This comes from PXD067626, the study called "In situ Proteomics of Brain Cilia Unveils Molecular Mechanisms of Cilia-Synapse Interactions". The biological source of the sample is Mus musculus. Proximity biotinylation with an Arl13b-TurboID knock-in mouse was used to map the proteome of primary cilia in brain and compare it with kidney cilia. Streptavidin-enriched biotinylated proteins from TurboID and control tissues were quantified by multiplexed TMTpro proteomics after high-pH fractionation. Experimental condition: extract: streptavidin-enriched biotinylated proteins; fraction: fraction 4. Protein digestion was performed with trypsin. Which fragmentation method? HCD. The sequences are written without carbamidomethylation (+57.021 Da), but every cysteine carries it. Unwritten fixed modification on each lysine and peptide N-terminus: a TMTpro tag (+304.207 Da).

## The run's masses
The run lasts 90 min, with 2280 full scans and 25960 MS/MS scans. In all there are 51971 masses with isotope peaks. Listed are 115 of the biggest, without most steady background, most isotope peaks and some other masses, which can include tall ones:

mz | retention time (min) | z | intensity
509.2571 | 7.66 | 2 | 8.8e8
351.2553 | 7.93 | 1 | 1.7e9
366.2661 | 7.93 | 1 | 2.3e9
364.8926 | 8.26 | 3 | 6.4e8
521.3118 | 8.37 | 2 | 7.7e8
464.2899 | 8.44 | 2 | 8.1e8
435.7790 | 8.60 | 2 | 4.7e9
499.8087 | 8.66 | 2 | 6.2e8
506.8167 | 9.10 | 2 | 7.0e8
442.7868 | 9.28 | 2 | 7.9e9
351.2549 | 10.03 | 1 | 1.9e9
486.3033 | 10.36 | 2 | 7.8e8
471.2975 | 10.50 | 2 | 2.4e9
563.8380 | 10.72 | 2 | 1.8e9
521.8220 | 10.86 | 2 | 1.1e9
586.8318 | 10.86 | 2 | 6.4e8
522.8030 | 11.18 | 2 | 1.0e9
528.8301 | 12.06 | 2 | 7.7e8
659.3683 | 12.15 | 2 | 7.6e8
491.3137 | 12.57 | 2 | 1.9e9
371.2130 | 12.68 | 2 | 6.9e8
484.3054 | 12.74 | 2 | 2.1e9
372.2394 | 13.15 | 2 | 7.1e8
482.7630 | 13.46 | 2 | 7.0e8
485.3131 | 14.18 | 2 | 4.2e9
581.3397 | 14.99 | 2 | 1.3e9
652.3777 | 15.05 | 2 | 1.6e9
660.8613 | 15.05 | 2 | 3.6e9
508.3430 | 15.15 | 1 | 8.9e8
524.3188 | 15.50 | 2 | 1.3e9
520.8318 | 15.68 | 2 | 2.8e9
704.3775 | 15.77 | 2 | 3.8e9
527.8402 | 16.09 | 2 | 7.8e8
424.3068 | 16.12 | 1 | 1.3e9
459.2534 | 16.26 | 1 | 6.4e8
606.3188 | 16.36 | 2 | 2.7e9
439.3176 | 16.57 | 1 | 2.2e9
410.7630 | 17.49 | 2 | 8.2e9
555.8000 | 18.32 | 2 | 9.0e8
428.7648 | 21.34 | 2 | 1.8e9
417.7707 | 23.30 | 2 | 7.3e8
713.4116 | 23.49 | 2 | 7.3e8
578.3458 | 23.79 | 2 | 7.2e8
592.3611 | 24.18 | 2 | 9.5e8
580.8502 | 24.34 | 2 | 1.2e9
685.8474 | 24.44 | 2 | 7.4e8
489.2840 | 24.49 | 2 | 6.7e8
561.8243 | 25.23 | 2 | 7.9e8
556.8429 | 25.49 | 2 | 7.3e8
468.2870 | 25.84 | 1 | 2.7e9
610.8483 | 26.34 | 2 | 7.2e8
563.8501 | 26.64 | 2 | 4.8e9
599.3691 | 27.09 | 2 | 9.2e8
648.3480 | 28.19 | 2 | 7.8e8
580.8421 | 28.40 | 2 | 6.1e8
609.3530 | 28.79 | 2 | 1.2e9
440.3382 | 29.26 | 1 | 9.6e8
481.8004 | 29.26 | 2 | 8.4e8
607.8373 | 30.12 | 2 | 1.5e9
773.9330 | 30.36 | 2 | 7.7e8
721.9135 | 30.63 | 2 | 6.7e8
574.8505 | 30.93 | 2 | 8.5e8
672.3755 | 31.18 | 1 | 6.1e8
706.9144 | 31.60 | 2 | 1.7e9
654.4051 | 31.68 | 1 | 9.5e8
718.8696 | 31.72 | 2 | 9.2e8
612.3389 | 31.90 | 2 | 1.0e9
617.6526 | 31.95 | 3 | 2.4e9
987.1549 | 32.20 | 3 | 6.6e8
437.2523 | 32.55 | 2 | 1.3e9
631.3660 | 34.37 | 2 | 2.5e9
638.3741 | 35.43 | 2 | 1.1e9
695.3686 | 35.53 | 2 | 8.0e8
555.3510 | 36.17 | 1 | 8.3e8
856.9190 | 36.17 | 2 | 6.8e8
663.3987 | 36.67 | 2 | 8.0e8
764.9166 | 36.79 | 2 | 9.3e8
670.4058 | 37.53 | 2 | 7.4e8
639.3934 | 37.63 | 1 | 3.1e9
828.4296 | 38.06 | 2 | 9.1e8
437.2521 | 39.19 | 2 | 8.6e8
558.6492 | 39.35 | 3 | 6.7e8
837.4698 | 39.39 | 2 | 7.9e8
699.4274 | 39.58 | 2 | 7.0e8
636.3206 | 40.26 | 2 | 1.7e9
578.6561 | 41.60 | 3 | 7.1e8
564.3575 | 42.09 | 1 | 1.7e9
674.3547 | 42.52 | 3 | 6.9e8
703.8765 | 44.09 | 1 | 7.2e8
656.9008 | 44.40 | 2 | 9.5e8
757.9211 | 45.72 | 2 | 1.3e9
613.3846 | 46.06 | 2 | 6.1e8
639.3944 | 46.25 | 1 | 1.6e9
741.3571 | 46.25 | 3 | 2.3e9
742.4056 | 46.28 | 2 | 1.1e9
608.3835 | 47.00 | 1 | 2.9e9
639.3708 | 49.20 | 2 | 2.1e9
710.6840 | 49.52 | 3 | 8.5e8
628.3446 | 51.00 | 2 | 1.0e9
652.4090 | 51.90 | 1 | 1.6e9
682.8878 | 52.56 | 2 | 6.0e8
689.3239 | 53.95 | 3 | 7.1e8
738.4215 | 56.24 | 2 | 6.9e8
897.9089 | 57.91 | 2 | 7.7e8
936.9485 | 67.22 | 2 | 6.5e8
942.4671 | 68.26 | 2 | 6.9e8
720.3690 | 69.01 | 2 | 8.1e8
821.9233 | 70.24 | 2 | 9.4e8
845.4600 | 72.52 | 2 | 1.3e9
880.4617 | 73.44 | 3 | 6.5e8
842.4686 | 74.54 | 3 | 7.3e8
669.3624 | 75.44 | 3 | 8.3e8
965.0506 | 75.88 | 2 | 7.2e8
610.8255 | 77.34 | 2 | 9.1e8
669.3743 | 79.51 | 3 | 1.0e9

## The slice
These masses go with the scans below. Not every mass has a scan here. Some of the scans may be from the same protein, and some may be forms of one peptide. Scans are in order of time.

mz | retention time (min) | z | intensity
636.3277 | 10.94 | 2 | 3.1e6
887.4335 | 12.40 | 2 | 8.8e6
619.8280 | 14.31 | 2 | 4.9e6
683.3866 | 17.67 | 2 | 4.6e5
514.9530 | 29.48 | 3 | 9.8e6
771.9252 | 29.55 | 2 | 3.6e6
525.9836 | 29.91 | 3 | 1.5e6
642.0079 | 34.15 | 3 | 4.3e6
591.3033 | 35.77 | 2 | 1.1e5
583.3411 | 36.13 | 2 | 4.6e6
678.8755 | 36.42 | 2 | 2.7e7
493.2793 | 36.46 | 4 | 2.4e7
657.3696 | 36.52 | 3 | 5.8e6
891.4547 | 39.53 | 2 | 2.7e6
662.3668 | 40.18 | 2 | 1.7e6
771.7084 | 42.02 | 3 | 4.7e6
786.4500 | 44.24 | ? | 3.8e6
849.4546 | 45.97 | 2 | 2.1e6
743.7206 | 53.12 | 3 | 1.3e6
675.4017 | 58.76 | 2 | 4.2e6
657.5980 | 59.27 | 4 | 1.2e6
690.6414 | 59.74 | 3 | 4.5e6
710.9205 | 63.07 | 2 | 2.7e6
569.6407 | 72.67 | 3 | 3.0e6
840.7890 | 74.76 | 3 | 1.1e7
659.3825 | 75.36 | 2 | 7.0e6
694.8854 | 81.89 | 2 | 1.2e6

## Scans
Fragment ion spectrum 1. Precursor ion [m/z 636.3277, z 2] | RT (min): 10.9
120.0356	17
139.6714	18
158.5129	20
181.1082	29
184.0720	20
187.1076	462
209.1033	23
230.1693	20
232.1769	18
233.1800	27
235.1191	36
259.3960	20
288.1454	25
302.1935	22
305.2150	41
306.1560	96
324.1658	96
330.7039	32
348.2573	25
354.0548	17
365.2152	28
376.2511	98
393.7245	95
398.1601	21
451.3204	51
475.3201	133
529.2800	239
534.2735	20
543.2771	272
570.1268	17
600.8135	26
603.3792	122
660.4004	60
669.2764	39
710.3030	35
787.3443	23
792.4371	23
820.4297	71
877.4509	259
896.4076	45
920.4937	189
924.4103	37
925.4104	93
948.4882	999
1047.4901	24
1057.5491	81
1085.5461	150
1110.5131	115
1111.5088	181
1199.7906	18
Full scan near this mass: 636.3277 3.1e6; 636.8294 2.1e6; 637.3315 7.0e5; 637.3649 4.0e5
Fragment ions: 948.4882 (b7); 187.1076 (y2); 543.2771 (b8(2+)); 877.4509 (b6); 920.4937 (a7); 1085.5461 (b8); 475.3201 (b2); 603.3792 (b3); 376.2511 (b1); 306.1560 (y3-H2O); 324.1658 (y3); 1057.5491 (a8); 820.4297 (b5); 660.4004 (b4); 896.4076 (y9); 305.2150 (tag ion); 669.2764 (y7); 235.1191 (int. HP); 181.1082 (int. AH-CO); 348.2573 (a1); 209.1033 (int. AH); 792.4371 (a5); 534.2735 (b8-H2O(2+))
Hits:
1. AVQGCGAHPA, probability 0.99
Source protein: Neurofibromin (Nf1, Q04690)

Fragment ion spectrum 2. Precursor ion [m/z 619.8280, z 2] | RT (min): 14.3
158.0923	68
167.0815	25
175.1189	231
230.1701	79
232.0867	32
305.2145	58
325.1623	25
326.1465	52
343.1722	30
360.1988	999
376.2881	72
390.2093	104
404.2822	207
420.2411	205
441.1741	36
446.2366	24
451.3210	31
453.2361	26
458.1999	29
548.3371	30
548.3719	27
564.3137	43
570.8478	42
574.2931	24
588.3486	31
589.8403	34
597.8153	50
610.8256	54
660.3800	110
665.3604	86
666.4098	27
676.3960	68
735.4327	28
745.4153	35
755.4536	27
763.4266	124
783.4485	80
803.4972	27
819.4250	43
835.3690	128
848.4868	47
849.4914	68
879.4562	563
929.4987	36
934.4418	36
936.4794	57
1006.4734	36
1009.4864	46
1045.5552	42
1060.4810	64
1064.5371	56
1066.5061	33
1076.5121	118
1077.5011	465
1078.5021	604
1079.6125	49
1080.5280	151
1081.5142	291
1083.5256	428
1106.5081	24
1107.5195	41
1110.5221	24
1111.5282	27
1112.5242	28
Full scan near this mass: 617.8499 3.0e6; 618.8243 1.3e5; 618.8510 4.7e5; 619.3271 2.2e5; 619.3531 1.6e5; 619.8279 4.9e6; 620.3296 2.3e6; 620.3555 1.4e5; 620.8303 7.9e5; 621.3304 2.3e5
Fragment ions: 360.1988 (y3); 879.4562 (b5); 175.1189 (y1); 404.2822 (b1); 835.3690 (y7); 665.3604 (b3); 376.2881 (a1); 158.0923 (y1-NH3); 305.2145 (tag ion); 936.4794 (b6); 1064.5371 (b7); 610.8256 (parent-H2O(2+)); 564.3137 (b2); 343.1722 (y3-NH3); 458.1999 (y4-NH3); 574.2931 (y5)
Hits:
1. VCTVDGQR, probability 0.98
Source protein: Glutaminase kidney isoform, mitochondrial (Gls, D3Z7P3)

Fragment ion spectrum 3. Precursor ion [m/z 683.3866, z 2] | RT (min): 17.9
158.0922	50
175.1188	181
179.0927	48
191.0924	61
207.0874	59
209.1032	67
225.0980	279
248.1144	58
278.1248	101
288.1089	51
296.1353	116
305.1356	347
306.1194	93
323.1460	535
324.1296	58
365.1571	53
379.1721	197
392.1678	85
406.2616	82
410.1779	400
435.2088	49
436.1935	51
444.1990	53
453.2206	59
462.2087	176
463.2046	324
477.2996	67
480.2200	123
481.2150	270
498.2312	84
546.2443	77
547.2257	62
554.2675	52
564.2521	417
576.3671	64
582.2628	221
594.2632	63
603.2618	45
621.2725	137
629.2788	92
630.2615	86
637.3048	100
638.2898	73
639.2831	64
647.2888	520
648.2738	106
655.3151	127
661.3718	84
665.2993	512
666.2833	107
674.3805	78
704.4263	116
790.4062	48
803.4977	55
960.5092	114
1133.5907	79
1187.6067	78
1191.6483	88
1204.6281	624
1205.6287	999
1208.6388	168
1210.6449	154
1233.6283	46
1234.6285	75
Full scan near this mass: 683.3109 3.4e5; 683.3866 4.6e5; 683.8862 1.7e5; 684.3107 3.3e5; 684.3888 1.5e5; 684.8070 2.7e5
Fragment ions: 175.1188 (y1); 704.4263 (b4); 960.5092 (y9); 1191.6483 (b9); 406.2616 (b1); 674.3805 (parent-H2O(2+)); 477.2996 (b2); 576.3671 (b3); 803.4977 (b5); 158.0922 (y1-NH3); 790.4062 (y7)
Hits:
1. TAVQVTSAER, probability 0.70
2. another sequence or form, probability 0.30
Source protein: Neurofibromin (Nf1, Q04690), if the peptide is right

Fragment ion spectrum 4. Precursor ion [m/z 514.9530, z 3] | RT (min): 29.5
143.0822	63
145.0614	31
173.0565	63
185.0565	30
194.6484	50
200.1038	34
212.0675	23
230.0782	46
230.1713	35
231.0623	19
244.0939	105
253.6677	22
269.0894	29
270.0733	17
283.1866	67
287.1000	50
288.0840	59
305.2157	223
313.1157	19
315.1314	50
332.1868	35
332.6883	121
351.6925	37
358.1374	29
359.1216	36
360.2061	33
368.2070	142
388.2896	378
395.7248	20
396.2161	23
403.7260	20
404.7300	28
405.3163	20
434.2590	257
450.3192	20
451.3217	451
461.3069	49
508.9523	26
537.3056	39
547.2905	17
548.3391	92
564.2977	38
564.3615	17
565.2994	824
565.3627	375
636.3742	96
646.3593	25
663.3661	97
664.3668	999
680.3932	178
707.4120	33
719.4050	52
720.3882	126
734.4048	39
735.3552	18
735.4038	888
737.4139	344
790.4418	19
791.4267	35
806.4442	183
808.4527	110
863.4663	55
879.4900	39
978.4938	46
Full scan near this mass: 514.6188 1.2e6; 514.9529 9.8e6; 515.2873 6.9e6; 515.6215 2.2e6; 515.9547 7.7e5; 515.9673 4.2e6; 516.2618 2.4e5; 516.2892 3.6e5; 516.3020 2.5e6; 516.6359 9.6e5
Fragment ions: 664.3668 (b3); 735.4038 (b4); 565.2994 (b2); 451.3217 (y1); 565.3627 (y2); 737.4139 (y4); 434.2590 (b1); 305.2157 (tag ion); 806.4442 (b5); 680.3932 (y3); 720.3882 (y4-NH3); 808.4527 (y5); 244.0939 (int. AGD); 663.3661 (y3-NH3); 636.3742 (a3); 548.3391 (y2-NH3); 283.1866 (y2(2+)); 173.0565 (int. GD); 143.0822 (int. AA); 863.4663 (b6); 719.4050 (y4-H2O); 315.1314 (int. AAGD); 287.1000 (int. GDN); 978.4938 (b7); 230.0782 (int. DN); 537.3056 (a2); 879.4900 (y6); 332.1868 (y3-NH3(2+)); 791.4267 (y5-NH3); 200.1038 (int. AAG); 707.4120 (a4); 360.2061 (y4-H2O(2+)); 145.0614 (int. GD-CO); 358.1374 (int. AGDN); 404.7300 (y5(2+)); 508.9523 (parent-H2O(3+)); 646.3593 (b3-H2O); 396.2161 (y5-NH3(2+)); 395.7248 (y5-H2O(2+)); 790.4418 (y5-H2O); 547.2905 (b2-H2O)
Hits:
1. EMVAAGDNK, probability 0.99
Source protein: Glutaminase kidney isoform, mitochondrial (Gls, D3Z7P3)

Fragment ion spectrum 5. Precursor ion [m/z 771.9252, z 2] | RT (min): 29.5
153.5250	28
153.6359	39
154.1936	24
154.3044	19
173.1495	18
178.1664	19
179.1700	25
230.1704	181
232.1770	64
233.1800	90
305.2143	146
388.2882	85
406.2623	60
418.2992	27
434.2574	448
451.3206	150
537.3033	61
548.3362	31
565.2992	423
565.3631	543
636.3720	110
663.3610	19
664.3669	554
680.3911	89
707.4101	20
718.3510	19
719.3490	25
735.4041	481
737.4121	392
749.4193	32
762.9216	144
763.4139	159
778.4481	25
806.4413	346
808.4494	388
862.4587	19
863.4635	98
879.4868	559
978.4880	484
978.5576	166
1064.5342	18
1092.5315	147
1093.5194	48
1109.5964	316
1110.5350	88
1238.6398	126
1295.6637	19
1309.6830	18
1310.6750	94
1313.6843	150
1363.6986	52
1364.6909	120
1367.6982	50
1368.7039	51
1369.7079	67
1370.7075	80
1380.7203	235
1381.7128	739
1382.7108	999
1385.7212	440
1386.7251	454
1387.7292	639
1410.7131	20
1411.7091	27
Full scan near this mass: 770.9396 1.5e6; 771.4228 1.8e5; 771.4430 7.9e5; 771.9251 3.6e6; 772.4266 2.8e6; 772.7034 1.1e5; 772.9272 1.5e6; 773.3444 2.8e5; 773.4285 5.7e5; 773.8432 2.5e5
Same neutral mass as scan 4, at another charge and at about the same time. Recurring here: that scan's b6, b7, y1, y2, y3, y4, y5 and y6.
Fragment ions: 879.4868 (y6); 664.3669 (b3); 565.3631 (y2); 978.4880 (b7); 735.4041 (b4); 434.2574 (b1); 565.2992 (b2); 737.4121 (y4); 808.4494 (y5); 806.4413 (b5); 1109.5964 (y8); 978.5576 (y7); 763.4139 (parent-NH3(2+)); 451.3206 (y1); 1092.5315 (b8); 305.2143 (tag ion); 762.9216 (parent-H2O(2+)); 636.3720 (a3); 863.4635 (b6); 680.3911 (y3); 537.3033 (a2); 406.2623 (a1); 548.3362 (y2-NH3); 778.4481 (a5); 707.4101 (a4); 663.3610 (y3-NH3); 862.4587 (y6-NH3); 1064.5342 (a8)
Hits:
1. EMVAAGDNK, probability 0.99
Source protein: Glutaminase kidney isoform, mitochondrial (Gls, D3Z7P3)

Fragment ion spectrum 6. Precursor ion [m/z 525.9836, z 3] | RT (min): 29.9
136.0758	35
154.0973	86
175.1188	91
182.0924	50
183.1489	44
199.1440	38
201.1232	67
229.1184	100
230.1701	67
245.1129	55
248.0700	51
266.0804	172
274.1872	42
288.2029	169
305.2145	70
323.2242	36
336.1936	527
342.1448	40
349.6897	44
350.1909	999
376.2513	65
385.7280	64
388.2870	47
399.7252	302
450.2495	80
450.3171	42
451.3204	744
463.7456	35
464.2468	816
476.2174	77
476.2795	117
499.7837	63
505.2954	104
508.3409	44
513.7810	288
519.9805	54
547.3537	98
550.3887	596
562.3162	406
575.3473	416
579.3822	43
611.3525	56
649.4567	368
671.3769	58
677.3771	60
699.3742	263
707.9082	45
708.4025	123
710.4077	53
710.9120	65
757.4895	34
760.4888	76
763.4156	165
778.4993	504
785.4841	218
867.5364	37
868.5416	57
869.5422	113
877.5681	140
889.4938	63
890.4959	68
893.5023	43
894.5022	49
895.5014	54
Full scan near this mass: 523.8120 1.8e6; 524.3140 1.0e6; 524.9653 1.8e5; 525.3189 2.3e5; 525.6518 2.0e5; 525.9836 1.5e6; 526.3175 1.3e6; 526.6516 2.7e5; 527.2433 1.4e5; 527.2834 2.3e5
Fragment ions: 350.1909 (b4(2+)); 464.2468 (b6(2+)); 451.3204 (y1); 550.3887 (y2); 778.4993 (y4); 562.3162 (b3); 649.4567 (y3); 399.7252 (b5(2+)); 513.7810 (b7(2+)); 699.3742 (b4); 877.5681 (y5); 505.2954 (b2); 229.1184 (int. VE); 760.4888 (y4-H2O); 305.2145 (tag ion); 201.1232 (int. VE-CO); 376.2513 (b1); 671.3769 (a4); 519.9805 (parent-H2O(3+)); 199.1440 (int. VV)
Hits:
1. AEGHVEVVK, probability 0.99
Source protein: Glutaminase kidney isoform, mitochondrial (Gls, D3Z7P3)

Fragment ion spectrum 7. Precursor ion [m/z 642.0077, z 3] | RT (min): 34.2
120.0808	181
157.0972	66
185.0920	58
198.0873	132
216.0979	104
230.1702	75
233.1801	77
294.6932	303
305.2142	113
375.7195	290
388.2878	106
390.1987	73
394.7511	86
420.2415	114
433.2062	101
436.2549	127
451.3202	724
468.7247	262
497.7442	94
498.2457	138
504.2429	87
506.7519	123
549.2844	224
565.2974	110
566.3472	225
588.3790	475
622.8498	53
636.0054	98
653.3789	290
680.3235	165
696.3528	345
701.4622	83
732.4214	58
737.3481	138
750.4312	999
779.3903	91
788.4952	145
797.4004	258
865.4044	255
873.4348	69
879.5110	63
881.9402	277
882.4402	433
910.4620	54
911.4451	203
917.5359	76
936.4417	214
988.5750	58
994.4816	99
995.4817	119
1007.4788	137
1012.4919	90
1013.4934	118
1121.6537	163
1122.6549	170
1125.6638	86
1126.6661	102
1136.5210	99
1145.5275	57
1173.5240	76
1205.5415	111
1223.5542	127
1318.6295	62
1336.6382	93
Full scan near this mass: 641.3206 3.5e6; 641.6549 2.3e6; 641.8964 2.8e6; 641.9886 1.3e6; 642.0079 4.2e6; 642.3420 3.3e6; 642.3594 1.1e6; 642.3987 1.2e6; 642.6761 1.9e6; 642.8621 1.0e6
Fragment ions: 451.3202 (y1); 588.3790 (y2); 294.6932 (y2(2+)); 865.4044 (b5); 936.4417 (b6); 680.3235 (b3); 788.4952 (y4); 737.3481 (b4); 1007.4788 (b7); 1223.5542 (b9); 436.2549 (b1); 305.2142 (tag ion); 1205.5415 (b9-H2O); 565.2974 (b2); 1136.5210 (b8); 636.0054 (parent-H2O(3+)); 1336.6382 (b10); 394.7511 (y4(2+)); 701.4622 (y3); 917.5359 (y5); 1318.6295 (b10-H2O); 988.5750 (y6); 622.8498 (y9(2+))
Hits:
1. MEDGQAAESLHK, probability 0.99
Source protein: Neurofibromin (Nf1, Q04690)
Probably co-isolated: DEFTNTCPSDK (3+, m/z 641.32): 549.2844 (b2); 566.3472 (y2); 653.3789 (y3); 696.3528 (b3); 750.4312 (y4); 797.4004 (b4); 910.4620 (y5); 911.4451 (b5); 1012.4919 (b6)

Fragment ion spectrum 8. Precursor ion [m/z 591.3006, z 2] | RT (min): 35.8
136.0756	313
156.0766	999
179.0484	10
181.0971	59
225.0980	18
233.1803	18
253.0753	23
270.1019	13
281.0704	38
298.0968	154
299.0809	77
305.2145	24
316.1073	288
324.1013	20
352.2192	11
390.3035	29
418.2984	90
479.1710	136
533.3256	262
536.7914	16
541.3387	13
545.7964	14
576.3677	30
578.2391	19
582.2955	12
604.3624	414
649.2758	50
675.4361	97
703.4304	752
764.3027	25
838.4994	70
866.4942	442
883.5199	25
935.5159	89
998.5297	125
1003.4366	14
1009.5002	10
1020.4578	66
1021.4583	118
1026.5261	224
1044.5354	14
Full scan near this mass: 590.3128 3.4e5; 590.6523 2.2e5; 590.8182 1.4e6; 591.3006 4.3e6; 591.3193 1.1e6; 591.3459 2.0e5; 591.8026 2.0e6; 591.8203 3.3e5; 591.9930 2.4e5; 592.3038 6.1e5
Fragment ions: 156.0766 (y1); 703.4304 (b4); 866.4942 (b5); 604.3624 (b3); 136.0756 (Imm-Y); 316.1073 (y2); 533.3256 (b2); 1026.5261 (b6); 298.0968 (y2-H2O); 479.1710 (y3); 998.5297 (a6); 675.4361 (a4); 418.2984 (b1); 838.4994 (a5); 649.2758 (y5); 576.3677 (a3); 390.3035 (a1); 764.3027 (y6); 305.2145 (tag ion); 324.1013 (int. YC); 578.2391 (y4); 582.2955 (parent-H2O(2+))
Hits:
1. IDAVYCH, probability 0.99
Source protein: Neurofibromin (Nf1, Q04690)

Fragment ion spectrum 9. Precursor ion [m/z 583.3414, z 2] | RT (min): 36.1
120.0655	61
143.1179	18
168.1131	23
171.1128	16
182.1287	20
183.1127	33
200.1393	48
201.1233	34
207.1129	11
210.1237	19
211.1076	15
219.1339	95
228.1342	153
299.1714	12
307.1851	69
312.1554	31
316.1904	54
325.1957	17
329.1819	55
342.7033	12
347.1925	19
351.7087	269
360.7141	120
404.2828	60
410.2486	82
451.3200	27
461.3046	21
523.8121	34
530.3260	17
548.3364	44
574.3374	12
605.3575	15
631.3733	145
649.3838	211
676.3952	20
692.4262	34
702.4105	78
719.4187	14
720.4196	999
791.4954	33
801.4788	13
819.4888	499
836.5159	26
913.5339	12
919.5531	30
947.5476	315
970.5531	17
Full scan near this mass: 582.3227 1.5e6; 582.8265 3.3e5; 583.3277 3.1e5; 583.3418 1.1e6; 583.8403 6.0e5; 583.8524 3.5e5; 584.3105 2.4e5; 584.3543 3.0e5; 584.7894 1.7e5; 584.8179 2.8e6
Fragment ions: 720.4196 (b5); 819.4888 (b6); 947.5476 (b7); 649.3838 (b4); 228.1342 (int. VQ); 631.3733 (b4-H2O); 219.1339 (y2); 702.4105 (b5-H2O); 120.0655 (y1); 404.2828 (b1); 329.1819 (y3-H2O); 200.1393 (int. VQ-CO); 548.3364 (b3); 692.4262 (a5); 201.1233 (y2-H2O); 791.4954 (a6); 919.5531 (a7); 461.3046 (b2); 347.1925 (y3); 143.1179 (int. AV-CO); 530.3260 (b3-H2O); 171.1128 (int. AV); 801.4788 (b6-H2O); 574.3374 (parent-H2O(2+)); 299.1714 (int. AVQ)
Hits:
1. VGSTAVQVT, probability 0.99
Source protein: Neurofibromin (Nf1, Q04690)

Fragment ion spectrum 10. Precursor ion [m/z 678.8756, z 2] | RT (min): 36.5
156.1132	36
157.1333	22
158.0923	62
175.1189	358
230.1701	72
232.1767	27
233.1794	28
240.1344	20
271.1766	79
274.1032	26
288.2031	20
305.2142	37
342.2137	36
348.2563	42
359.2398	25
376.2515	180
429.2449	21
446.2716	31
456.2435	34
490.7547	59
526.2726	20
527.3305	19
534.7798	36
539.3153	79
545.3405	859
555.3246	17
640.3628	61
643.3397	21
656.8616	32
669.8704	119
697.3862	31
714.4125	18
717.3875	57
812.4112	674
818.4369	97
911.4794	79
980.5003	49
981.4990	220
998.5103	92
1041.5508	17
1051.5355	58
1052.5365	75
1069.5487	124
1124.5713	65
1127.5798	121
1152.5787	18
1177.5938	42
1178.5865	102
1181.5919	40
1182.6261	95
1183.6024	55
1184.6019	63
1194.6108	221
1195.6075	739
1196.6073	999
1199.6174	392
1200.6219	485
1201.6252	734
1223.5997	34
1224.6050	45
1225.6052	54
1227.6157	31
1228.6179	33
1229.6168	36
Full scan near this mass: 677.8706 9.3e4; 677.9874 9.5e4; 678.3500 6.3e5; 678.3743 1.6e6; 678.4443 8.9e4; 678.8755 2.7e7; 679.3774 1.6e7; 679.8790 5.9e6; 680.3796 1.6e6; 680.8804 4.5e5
Fragment ions: 545.3405 (y5); 812.4112 (b5); 175.1189 (y1); 981.4990 (y9); 376.2515 (b1); 1069.5487 (b8); 669.8704 (parent-H2O(2+)); 818.4369 (y8); 1182.6261 (b9); 998.5103 (b7); 271.1766 (y2-NH3); 911.4794 (b6); 539.3153 (b2); 1052.5365 (b8-H2O 13C); 158.0923 (y1-NH3); 640.3628 (b3); 1051.5355 (b8-H2O); 717.3875 (y7); 980.5003 (b7-H2O); 348.2563 (a1); 305.2142 (tag ion); 342.2137 (y3-NH3); 446.2716 (y4); 697.3862 (b4); 274.1032 (int. TGD); 359.2398 (y3); 429.2449 (y4-NH3); 643.3397 (y6-NH3); 288.2031 (y2); 527.3305 (y5-H2O); 1041.5508 (a8)
Hits:
1. AYTGDVSALR, probability 0.99
Source protein: Glutaminase kidney isoform, mitochondrial (Gls, D3Z7P3)

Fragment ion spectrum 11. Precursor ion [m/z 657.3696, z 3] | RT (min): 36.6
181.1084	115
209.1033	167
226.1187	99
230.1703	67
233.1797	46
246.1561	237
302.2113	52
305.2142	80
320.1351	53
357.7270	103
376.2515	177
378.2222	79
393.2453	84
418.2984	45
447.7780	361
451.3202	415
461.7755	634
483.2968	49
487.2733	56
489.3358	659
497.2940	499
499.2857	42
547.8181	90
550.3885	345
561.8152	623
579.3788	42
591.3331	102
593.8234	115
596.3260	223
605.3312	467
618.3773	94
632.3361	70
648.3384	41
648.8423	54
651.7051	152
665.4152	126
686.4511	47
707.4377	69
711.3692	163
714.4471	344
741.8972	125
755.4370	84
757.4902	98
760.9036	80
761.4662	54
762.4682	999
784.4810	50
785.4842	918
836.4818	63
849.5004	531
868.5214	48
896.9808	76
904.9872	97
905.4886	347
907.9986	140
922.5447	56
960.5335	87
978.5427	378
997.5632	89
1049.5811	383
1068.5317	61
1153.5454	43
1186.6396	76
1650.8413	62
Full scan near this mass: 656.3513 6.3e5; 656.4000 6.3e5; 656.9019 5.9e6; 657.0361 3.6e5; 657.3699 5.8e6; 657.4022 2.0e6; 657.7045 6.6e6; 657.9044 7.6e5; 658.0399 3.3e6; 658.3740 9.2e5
Fragment ions: 489.3358 (b2); 451.3202 (y1); 618.3773 (b3); 997.5632 (b6); 755.4370 (b4); 305.2142 (tag ion); 378.2222 (b4(2+)); 632.3361 (b8(2+)); 707.4377 (y3); 836.4818 (y4); 487.2733 (y5(2+)); 868.5214 (b5); 418.2984 (b1); 499.2857 (b6(2+)); 579.3788 (y2)
Hits:
1. LAEHIEHEQQK, probability 0.99
Source protein: Neurofibromin (Nf1, Q04690)

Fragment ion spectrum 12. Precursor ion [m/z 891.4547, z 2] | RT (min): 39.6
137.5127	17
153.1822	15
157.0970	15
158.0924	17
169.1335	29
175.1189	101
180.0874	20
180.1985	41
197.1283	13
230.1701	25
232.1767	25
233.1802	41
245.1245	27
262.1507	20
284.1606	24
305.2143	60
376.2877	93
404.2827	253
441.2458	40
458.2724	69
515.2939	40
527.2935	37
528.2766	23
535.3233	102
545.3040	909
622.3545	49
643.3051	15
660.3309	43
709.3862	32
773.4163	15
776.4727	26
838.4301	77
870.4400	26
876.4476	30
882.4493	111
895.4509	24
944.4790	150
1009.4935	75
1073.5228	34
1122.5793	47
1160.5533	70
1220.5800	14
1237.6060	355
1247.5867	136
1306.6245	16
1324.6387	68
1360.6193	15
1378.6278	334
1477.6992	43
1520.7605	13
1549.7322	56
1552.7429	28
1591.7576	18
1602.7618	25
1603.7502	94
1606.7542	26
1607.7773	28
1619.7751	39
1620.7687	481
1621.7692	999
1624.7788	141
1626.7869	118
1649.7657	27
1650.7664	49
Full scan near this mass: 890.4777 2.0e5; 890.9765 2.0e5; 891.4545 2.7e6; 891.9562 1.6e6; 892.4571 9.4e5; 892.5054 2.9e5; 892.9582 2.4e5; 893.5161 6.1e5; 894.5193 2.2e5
Fragment ions: 545.3040 (y5); 1237.6060 (b9); 1378.6278 (y13); 404.2827 (b1); 944.4790 (y9); 1247.5867 (y12); 882.4493 (parent-H2O(2+)); 535.3233 (b2); 175.1189 (y1); 376.2877 (a1); 838.4301 (b5); 1009.4935 (b7); 1160.5533 (y11); 458.2724 (y4); 1324.6387 (b10); 305.2143 (tag ion); 622.3545 (b3); 1122.5793 (b8); 660.3309 (y6); 441.2458 (y4-NH3); 527.2935 (y5-H2O); 1073.5228 (y10); 709.3862 (b4); 169.1335 (int. PV-CO); 1607.7773 (b13); 245.1245 (y2-NH3); 895.4509 (b6); 284.1606 (int. SPV); 528.2766 (y5-NH3); 262.1507 (y2); 158.0924 (y1-NH3); 1306.6245 (b10-H2O); 643.3051 (y6-NH3); 1360.6193 (y13-H2O); 773.4163 (y7); 1220.5800 (b9-NH3); 197.1283 (int. PV); 1520.7605 (b12)
Hits:
1. VMSSEGNIDSPVSR, probability 0.99
Source protein: Neurofibromin (Nf1, Q04690)

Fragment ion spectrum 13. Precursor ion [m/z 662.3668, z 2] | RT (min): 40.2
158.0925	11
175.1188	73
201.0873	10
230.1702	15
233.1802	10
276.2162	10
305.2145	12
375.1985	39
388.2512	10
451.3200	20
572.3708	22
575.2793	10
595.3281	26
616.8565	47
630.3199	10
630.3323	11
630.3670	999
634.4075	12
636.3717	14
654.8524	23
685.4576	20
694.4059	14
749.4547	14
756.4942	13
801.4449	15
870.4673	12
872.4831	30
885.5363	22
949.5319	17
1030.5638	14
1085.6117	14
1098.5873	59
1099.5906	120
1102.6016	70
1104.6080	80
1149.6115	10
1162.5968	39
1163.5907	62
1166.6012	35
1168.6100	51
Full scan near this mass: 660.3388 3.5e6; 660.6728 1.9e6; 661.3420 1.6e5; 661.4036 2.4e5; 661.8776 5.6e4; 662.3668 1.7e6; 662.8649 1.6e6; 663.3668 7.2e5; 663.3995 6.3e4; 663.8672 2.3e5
Fragment ions: 630.3670 (parent-CH4SO(2+)); 175.1188 (y1); 375.1985 (y3); 872.4831 (y8); 572.3708 (b3-CH4SO); 885.5363 (b6-CH4SO); 685.4576 (b4-CH4SO); 949.5319 (b6); 801.4449 (y7); 636.3717 (b3); 1085.6117 (b8-CH4SO); 749.4547 (b4); 756.4942 (b5-CH4SO); 305.2145 (tag ion); 158.0925 (y1-NH3); 575.2793 (y5); 1149.6115 (b8)
Hits:
1. M[+15.9949]ALLAEAER, probability 0.90
Source protein: Alpha-soluble NSF attachment protein (Napa, Q9DB05)

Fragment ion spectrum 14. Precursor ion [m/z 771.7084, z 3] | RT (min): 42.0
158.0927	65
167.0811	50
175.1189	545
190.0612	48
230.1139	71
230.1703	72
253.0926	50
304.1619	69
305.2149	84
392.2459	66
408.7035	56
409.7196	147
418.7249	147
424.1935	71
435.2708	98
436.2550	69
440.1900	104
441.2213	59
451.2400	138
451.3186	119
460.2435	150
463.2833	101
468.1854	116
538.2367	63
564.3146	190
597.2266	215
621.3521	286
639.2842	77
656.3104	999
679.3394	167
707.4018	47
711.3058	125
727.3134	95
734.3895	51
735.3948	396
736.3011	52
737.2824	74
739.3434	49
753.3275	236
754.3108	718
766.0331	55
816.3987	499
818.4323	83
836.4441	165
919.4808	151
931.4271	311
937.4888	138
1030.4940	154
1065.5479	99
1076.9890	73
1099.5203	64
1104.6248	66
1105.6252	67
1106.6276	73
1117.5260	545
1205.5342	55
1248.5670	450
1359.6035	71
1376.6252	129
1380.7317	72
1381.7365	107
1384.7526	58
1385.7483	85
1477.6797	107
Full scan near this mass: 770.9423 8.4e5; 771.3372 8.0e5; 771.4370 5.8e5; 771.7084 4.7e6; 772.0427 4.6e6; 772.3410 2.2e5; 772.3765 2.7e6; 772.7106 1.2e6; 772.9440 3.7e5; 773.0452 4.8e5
Fragment ions: 175.1189 (y1); 1117.5260 (y9); 816.3987 (y6); 1248.5670 (y10); 735.3948 (b5); 931.4271 (y7); 621.3521 (b4); 564.3146 (y4); 679.3394 (y5); 836.4441 (b6); 1030.4940 (y8); 919.4808 (b7-H2O); 937.4888 (b7); 1376.6252 (y11); 1477.6797 (y12); 463.2833 (b2); 1065.5479 (b8); 435.2708 (y3); 305.2149 (tag ion); 818.4323 (b6-H2O); 1359.6035 (y11-NH3); 230.1139 (int. TQ); 392.2459 (b1); 158.0927 (y1-NH3); 1099.5203 (y9-H2O); 408.7035 (y6(2+)); 766.0331 (parent-NH3(3+)); 253.0926 (int. DH); 739.3434 (y12(2+)); 707.4018 (a5)
Hits:
1. SATGNTTQMSVDHDEFLR, probability 0.99
Source protein: Neurofibromin (Nf1, Q04690)

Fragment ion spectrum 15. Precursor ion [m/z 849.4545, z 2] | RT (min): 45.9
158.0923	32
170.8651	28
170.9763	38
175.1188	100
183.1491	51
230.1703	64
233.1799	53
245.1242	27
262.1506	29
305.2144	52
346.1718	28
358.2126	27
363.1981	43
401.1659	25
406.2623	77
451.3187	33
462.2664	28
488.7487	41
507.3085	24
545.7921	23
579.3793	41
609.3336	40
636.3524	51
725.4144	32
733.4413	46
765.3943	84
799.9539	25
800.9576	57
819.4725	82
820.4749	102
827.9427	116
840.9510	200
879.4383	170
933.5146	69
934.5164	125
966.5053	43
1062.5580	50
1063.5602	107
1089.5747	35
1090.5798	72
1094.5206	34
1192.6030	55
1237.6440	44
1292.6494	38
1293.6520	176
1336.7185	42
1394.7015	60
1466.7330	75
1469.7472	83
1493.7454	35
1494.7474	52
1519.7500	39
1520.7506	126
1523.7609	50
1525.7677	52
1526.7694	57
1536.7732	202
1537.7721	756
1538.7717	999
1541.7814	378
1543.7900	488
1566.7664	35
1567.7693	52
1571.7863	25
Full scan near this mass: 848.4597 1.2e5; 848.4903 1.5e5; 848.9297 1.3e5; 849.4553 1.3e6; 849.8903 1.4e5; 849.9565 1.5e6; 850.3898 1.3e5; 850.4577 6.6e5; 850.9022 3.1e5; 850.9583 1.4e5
Fragment ions: 879.4383 (b5); 175.1188 (y1); 765.3943 (b4); 819.4725 (y7); 406.2623 (b1); 933.5146 (y8); 305.2144 (tag ion); 636.3524 (b3); 1062.5580 (y9); 363.1981 (y3); 609.3336 (y5); 1292.6494 (y11); 1089.5747 (b7); 158.0923 (y1-NH3); 262.1506 (y2); 346.1718 (y3-NH3); 462.2664 (y4); 245.1242 (y2-NH3); 507.3085 (b2)
Hits:
1. TTEENPIFVTSR, probability 0.99
Source protein: Serine/threonine-protein kinase TBK1 (Tbk1, Q9WUN2)

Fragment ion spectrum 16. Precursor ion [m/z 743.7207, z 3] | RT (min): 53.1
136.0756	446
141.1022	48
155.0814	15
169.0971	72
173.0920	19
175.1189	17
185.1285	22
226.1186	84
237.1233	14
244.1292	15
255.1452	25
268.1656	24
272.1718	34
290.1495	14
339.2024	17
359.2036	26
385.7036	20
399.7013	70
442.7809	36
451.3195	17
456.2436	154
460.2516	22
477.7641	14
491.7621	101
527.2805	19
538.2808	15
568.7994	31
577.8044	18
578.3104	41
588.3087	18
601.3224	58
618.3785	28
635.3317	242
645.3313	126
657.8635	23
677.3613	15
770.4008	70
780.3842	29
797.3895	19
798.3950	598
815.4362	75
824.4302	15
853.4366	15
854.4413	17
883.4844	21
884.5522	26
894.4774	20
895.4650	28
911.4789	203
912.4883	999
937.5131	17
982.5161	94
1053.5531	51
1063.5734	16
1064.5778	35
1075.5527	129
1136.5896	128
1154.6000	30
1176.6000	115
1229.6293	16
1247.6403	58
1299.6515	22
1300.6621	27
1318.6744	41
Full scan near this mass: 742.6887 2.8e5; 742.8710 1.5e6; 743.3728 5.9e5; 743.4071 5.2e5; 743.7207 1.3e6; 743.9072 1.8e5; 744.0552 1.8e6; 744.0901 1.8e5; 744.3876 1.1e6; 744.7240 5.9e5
Fragment ions: 912.4883 (y9); 798.3950 (b5); 136.0756 (Imm-Y); 635.3317 (b4); 911.4789 (b6); 1075.5527 (y10); 1136.5896 (b9-H2O); 645.3313 (y6); 1176.6000 (y11); 982.5161 (b7); 226.1186 (int. AAT-H2O); 815.4362 (y8); 169.0971 (int. PA); 770.4008 (a5); 1247.6403 (y12); 1053.5531 (b8); 141.1022 (int. PA-CO); 1318.6744 (y13); 578.3104 (b3); 272.1718 (y2); 1154.6000 (b9); 780.3842 (b5-H2O); 895.4650 (y9-NH3); 1300.6621 (y13-H2O); 359.2036 (y3); 255.1452 (y2-NH3); 268.1656 (int. PAV); 460.2516 (y4); 1299.6515 (b10-H2O); 185.1285 (int. LA); 883.4844 (a6); 894.4774 (y9-H2O); 173.0920 (int. AT); 588.3087 (y5); 175.1189 (y1); 1229.6293 (y12-H2O); 244.1292 (int. AAT); 155.0814 (int. AT-H2O); 538.2808 (y10(2+))
Hits:
1. GSEGYLAATYPAVGQTSPR, probability 0.99
Source protein: Neurofibromin (Nf1, Q04690)

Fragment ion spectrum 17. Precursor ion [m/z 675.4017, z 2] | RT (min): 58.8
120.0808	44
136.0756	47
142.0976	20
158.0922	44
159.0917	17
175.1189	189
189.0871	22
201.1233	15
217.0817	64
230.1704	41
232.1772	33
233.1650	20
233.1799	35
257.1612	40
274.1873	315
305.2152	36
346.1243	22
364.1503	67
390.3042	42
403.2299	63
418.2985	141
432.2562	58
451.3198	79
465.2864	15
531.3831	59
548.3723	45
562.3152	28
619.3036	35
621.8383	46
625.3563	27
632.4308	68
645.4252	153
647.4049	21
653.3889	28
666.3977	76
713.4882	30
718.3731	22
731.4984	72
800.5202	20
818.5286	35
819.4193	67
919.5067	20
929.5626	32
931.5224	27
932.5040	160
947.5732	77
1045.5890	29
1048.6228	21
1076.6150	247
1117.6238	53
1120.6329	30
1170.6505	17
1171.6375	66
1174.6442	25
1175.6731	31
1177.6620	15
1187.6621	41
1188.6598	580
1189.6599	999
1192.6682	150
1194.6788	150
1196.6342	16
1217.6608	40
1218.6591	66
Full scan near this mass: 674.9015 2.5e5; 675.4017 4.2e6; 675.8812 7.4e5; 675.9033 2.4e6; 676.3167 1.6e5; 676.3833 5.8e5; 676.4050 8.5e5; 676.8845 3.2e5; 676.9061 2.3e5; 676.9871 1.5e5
Fragment ions: 274.1873 (y2); 1076.6150 (b7); 175.1189 (y1); 932.5040 (y8); 418.2985 (b1); 947.5732 (b6); 666.3977 (parent-H2O(2+)); 731.4984 (b4); 632.4308 (b3); 819.4193 (y7); 403.2299 (y3); 531.3831 (b2); 158.0922 (y1-NH3); 390.3042 (a1); 257.1612 (y2-NH3); 305.2152 (tag ion); 619.3036 (y5); 818.5286 (b5); 929.5626 (b6-H2O); 713.4882 (b4-H2O); 718.3731 (y6); 346.1243 (int. SEE); 1048.6228 (a7); 800.5202 (b5-H2O)
Hits:
1. LLTVSEEVR, probability 0.99
Source protein: Neurofibromin (Nf1, Q04690)

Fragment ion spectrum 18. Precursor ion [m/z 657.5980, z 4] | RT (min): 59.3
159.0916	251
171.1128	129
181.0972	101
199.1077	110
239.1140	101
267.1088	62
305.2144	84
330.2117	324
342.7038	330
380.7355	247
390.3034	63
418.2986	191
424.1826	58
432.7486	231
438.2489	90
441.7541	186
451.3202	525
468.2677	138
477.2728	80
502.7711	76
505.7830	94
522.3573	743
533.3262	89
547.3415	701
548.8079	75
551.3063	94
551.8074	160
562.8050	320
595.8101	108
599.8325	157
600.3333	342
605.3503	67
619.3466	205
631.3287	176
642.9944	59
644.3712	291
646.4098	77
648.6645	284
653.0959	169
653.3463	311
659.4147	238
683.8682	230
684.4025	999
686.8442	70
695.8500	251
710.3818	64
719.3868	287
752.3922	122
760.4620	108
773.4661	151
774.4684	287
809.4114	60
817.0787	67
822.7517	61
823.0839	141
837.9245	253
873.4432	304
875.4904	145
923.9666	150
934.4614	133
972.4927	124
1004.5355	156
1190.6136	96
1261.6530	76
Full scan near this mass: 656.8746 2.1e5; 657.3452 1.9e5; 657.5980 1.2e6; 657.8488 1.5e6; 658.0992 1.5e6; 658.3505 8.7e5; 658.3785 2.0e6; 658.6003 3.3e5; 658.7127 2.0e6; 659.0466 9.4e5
Fragment ions: 684.4025 (b3); 522.3573 (y2); 547.3415 (b2); 451.3202 (y1); 342.7038 (b3(2+)); 330.2117 (y3(2+)); 562.8050 (b8(2+)); 653.3463 (parent-NH3(4+)); 873.4432 (y13(2+)); 719.3868 (b11(2+)); 648.6645 (y15(3+)); 837.9245 (y12(2+)); 695.8500 (y9(2+)); 159.0916 (Imm-W); 380.7355 (y4(2+)); 659.4147 (y3); 432.7486 (b5-H2O(2+)); 683.8682 (b10(2+)); 619.3466 (b9(2+)); 418.2986 (b1); 441.7541 (b5(2+)); 631.3287 (y8(2+)); 653.0959 (parent-H2O(4+)); 1004.5355 (y6); 923.9666 (y14(2+)); 875.4904 (y5); 468.2677 (b6-H2O(2+)); 934.4614 (b14(2+)); 171.1128 (int. PT-CO); 972.4927 (y15(2+)); 752.3922 (y10(2+)); 199.1077 (int. PT); 595.8101 (y7(2+)); 760.4620 (y4); 181.0972 (int. PT-H2O); 239.1140 (int. TH); 1190.6136 (y7); 505.7830 (b7(2+)); 438.2489 (y5(2+)); 305.2144 (tag ion); 477.2728 (b6(2+)); 1261.6530 (y8); 502.7711 (y6(2+)); 686.8442 (y9-H2O(2+)); 710.3818 (b11-H2O(2+)); 390.3034 (a1); 267.1088 (int. EH); 809.4114 (y11(2+))
Hits:
1. IEHPTAGNIEAWEDTHAK, probability 0.99
Source protein: Neurofibromin (Nf1, Q04690)

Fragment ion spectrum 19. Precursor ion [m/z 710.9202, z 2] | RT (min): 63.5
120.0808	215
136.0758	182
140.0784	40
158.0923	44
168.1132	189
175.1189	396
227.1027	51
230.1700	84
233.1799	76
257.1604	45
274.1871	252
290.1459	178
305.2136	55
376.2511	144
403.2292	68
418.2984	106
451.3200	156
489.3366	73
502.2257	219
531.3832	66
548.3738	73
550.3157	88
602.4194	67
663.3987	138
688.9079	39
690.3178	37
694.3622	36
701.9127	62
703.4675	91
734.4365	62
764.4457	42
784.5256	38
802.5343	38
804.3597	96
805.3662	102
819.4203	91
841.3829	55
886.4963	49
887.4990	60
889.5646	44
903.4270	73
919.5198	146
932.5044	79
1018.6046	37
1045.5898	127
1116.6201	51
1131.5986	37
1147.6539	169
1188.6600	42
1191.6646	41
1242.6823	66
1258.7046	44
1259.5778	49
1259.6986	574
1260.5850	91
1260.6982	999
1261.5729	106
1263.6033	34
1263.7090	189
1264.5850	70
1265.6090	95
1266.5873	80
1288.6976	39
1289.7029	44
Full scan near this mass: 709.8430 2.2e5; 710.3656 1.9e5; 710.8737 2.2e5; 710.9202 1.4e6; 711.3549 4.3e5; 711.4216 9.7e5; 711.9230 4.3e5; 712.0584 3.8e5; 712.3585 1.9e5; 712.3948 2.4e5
Against scan 17, this peptide measures about 71.04 Da heavier. Shared peaks include that scan's y1, y2, y3, y7 and y8. Moved by the same mass: scan 17's b1 to 489.3366 (b2 here), b2 to 602.4194 (b3 here), b3 to 703.4675 (b4 here), b4 to 802.5343 (b5 here), b5 to 889.5646 (b6 here).
Fragment ions: 175.1189 (y1); 274.1871 (y2); 1147.6539 (b8); 376.2511 (b1); 1045.5898 (y9); 703.4675 (b4); 819.4203 (y7); 932.5044 (y8); 489.3366 (b2); 403.2292 (y3); 602.4194 (b3); 701.9127 (parent-H2O(2+)); 305.2136 (tag ion); 257.1604 (y2-NH3); 158.0923 (y1-NH3); 889.5646 (b6); 802.5343 (b5); 784.5256 (b5-H2O); 1018.6046 (b7)
Hits:
1. ALLTVSEEVR, probability 0.99
Source protein: Neurofibromin (Nf1, Q04690)

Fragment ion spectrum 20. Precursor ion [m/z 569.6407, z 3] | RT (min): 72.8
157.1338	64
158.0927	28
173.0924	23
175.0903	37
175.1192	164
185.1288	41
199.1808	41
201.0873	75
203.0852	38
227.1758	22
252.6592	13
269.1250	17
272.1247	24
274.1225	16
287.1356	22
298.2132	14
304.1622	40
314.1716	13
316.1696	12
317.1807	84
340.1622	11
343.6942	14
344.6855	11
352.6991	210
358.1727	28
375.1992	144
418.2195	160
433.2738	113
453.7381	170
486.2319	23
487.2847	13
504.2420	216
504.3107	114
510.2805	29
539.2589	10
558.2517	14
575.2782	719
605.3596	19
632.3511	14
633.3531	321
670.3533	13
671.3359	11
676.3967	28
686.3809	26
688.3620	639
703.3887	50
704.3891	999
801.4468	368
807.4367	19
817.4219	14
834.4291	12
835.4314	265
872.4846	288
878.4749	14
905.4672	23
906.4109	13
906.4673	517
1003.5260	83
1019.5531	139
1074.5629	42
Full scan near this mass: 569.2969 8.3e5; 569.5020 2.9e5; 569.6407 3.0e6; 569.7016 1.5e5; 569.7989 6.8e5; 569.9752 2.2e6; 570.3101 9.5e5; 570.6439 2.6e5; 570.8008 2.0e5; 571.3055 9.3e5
Against scan 13, this peptide measures about 383.18 Da heavier. Shared peaks include scan 13's y1, y3, y5, y7 and y8. Moved by the same mass: that scan's b3 to 1019.5531 (b7 here).
Fragment ions: 704.3891 (b4); 575.2782 (y5); 688.3620 (y6); 906.4673 (b6); 801.4468 (y7); 633.3531 (b3); 872.4846 (y8); 835.4314 (b5); 504.2420 (y4); 175.1192 (y1); 375.1992 (y3); 1019.5531 (b7); 504.3107 (b2); 433.2738 (b1); 1003.5260 (y9); 201.0873 (int. AE); 157.1338 (int. AL-CO); 1074.5629 (y10); 185.1288 (int. AL); 199.1808 (int. LL-CO); 304.1622 (y2); 203.0852 (int. AM); 175.0903 (int. AM-CO); 158.0927 (y1-NH3); 676.3967 (a4); 358.1727 (y3-NH3); 686.3809 (b4-H2O); 272.1247 (int. AEA); 173.0924 (int. AE-CO); 486.2319 (y4-H2O); 287.1356 (y2-NH3); 227.1758 (int. LL); 605.3596 (a3); 807.4367 (a5); 274.1225 (int. AMA); 558.2517 (y5-NH3); 817.4219 (b5-H2O); 878.4749 (a6); 298.2132 (int. ALL); 487.2847 (b2-NH3); 670.3533 (y6-H2O); 314.1716 (int. LAE); 316.1696 (int. MAL); 671.3359 (y6-NH3); 344.6855 (y6(2+))
Hits:
1. QAEAMALLAEAER, probability 0.99
Source protein: Alpha-soluble NSF attachment protein (Napa, Q9DB05)

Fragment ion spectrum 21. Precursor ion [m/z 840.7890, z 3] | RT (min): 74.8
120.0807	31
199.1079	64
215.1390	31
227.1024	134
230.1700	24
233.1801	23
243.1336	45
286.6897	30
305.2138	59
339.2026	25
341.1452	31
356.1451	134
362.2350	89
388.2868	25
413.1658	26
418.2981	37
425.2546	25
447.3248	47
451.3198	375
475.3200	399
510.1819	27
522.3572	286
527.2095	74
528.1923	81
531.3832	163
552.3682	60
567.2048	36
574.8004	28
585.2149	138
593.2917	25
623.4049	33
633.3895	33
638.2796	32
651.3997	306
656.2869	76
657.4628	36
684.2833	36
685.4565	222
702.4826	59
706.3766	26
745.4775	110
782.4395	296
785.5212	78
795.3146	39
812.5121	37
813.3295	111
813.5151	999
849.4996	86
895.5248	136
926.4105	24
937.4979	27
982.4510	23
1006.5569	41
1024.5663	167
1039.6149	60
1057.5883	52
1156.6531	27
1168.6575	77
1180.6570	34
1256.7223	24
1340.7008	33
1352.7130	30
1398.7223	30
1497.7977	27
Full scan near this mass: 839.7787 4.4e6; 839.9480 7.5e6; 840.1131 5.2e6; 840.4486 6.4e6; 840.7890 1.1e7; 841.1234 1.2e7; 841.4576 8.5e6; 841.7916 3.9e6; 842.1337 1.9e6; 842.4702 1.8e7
Fragment ions: 813.5151 (b5); 475.3200 (b2); 451.3198 (y1); 651.3997 (y3); 782.4395 (y4); 522.3572 (y2); 685.4565 (b4); 1024.5663 (y6); 585.2149 (int. PEEGDG); 895.5248 (y5); 227.1024 (int. PE); 356.1451 (int. PEE); 362.2350 (b1); 528.1923 (int. PEEGD); 785.5212 (a5); 1168.6575 (b8); 199.1079 (int. PE-CO); 1039.6149 (b7); 305.2138 (tag ion); 447.3248 (a2); 243.1336 (int. EL); 1006.5569 (y6-H2O); 657.4628 (a4); 1180.6570 (y8); 633.3895 (y3-H2O); 1340.7008 (b10); 215.1390 (int. EL-CO); 1352.7130 (y10); 413.1658 (int. PEEG); 339.2026 (int. PLQ)
Hits:
1. GLPLQPEEGDGVELMEAK, probability 0.99
Source protein: Neurofibromin (Nf1, Q04690)

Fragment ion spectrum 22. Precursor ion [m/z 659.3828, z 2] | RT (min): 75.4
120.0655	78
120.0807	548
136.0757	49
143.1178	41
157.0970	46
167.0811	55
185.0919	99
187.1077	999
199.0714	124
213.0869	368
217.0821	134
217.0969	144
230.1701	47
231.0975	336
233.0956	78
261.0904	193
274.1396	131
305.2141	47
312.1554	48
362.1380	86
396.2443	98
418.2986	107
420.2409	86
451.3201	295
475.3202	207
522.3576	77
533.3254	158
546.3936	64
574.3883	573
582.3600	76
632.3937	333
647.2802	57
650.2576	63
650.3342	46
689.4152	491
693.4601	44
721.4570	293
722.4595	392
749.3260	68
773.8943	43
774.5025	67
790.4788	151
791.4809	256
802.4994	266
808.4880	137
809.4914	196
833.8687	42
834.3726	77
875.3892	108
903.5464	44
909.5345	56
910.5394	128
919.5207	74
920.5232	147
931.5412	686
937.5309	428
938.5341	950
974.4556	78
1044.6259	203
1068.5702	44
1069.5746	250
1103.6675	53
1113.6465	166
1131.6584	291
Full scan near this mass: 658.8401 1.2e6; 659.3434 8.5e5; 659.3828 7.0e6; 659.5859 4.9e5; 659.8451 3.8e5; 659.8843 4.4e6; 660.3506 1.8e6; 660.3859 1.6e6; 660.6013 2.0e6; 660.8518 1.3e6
Fragment ions: 187.1077 (y2); 931.5412 (b6); 689.4152 (b4); 632.3937 (b3); 1131.6584 (b8); 802.4994 (b5); 1044.6259 (b7); 1113.6465 (b8-H2O); 533.3254 (b2); 274.1396 (y3); 420.2409 (b1); 774.5025 (a5); 1103.6675 (a8); 305.2141 (tag ion); 903.5464 (a6)
Hits:
1. DLVGLELSPA, probability 0.99
Source protein: Neurofibromin (Nf1, Q04690)

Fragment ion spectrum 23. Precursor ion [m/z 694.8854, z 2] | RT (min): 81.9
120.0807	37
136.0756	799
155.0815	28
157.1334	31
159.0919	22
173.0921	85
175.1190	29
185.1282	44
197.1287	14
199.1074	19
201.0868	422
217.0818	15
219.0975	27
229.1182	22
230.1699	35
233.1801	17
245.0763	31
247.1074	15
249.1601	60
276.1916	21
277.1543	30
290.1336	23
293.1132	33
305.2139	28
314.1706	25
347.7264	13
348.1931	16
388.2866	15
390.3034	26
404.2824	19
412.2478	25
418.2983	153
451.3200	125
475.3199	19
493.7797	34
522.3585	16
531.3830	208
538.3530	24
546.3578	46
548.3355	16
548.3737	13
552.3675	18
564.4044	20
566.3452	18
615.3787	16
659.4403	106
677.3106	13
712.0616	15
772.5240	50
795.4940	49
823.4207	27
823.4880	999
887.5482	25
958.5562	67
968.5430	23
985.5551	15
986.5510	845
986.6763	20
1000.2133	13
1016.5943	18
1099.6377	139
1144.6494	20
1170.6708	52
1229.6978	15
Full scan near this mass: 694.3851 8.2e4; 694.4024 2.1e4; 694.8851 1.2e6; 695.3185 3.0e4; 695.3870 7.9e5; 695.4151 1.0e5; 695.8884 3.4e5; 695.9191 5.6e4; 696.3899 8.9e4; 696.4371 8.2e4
Fragment ions: 823.4880 (b4); 986.5510 (b5); 136.0756 (Imm-Y); 201.0868 (y2-H2O); 531.3830 (b2); 418.2983 (b1); 1099.6377 (b6); 958.5562 (a5); 249.1601 (int. LY-CO); 1170.6708 (b7); 795.4940 (a4); 185.1282 (int. LA); 293.1132 (int. YE); 157.1334 (int. LA-CO); 277.1543 (int. LY); 305.2139 (tag ion); 219.0975 (y2); 390.3034 (a1); 314.1706 (int. LAE); 290.1336 (y3); 968.5430 (b5-H2O); 348.1931 (int. YLA); 677.3106 (y6-H2O)
Hits:
1. ILYEYLAEA, probability 0.99
Source protein: Neurofibromin (Nf1, Q04690)

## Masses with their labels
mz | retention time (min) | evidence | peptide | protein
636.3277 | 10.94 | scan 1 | AVQGCGAHPA | Nf1
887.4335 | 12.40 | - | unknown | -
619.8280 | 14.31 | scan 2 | VCTVDGQR | Gls
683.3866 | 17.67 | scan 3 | TAVQVTSAER (uncertain) | Nf1, if the peptide is right
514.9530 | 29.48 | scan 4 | EMVAAGDNK | Gls
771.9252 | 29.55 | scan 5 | EMVAAGDNK | Gls
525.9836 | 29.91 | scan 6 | AEGHVEVVK | Gls
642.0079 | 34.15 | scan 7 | MEDGQAAESLHK | Nf1
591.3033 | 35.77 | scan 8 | IDAVYCH | Nf1
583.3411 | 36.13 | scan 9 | VGSTAVQVT | Nf1
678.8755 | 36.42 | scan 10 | AYTGDVSALR | Gls
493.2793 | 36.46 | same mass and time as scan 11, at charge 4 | LAEHIEHEQQK | Nf1
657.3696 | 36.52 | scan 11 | LAEHIEHEQQK | Nf1
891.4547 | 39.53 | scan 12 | VMSSEGNIDSPVSR | Nf1
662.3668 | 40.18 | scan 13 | M[+15.9949]ALLAEAER | Napa
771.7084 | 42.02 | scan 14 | SATGNTTQMSVDHDEFLR | Nf1
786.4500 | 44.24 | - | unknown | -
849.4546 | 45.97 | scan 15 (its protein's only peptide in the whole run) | TTEENPIFVTSR | Tbk1 (rests on one peptide)
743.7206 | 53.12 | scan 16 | GSEGYLAATYPAVGQTSPR | Nf1
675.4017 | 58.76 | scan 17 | LLTVSEEVR | Nf1
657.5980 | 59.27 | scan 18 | IEHPTAGNIEAWEDTHAK | Nf1
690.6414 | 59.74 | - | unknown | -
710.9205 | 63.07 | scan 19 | ALLTVSEEVR | Nf1
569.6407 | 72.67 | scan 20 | QAEAMALLAEAER | Napa
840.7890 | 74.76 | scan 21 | GLPLQPEEGDGVELMEAK | Nf1
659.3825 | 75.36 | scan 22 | DLVGLELSPA | Nf1
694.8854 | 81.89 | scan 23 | ILYEYLAEA | Nf1

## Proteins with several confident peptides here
- Scans 1, 7, 8, 9, 11, 12, 14, 16, 17, 18, 19, 21, 22 and 23: 14 peptides of Neurofibromin (Nf1, Q04690). These scans cover residues 429-435, 450-459, 635-652, 768-785, 801-812, 882-895, 921-930, 1084-1101, 1717-1727, 1759-1767, 2443-2452, 2501-2519 and 2640-2648 of its 2841 residues. Scan 3 may belong here too.
- Scans 2, 4, 5, 6 and 10: 4 peptides of Glutaminase kidney isoform, mitochondrial (Gls, D3Z7P3). These scans cover residues 127-135, 270-277, 566-575 and 600-608 of its 674 residues.
- Scans 13 and 20: 2 peptides of Alpha-soluble NSF attachment protein (Napa, Q9DB05). These scans cover residues 7-19 of its 295 residues.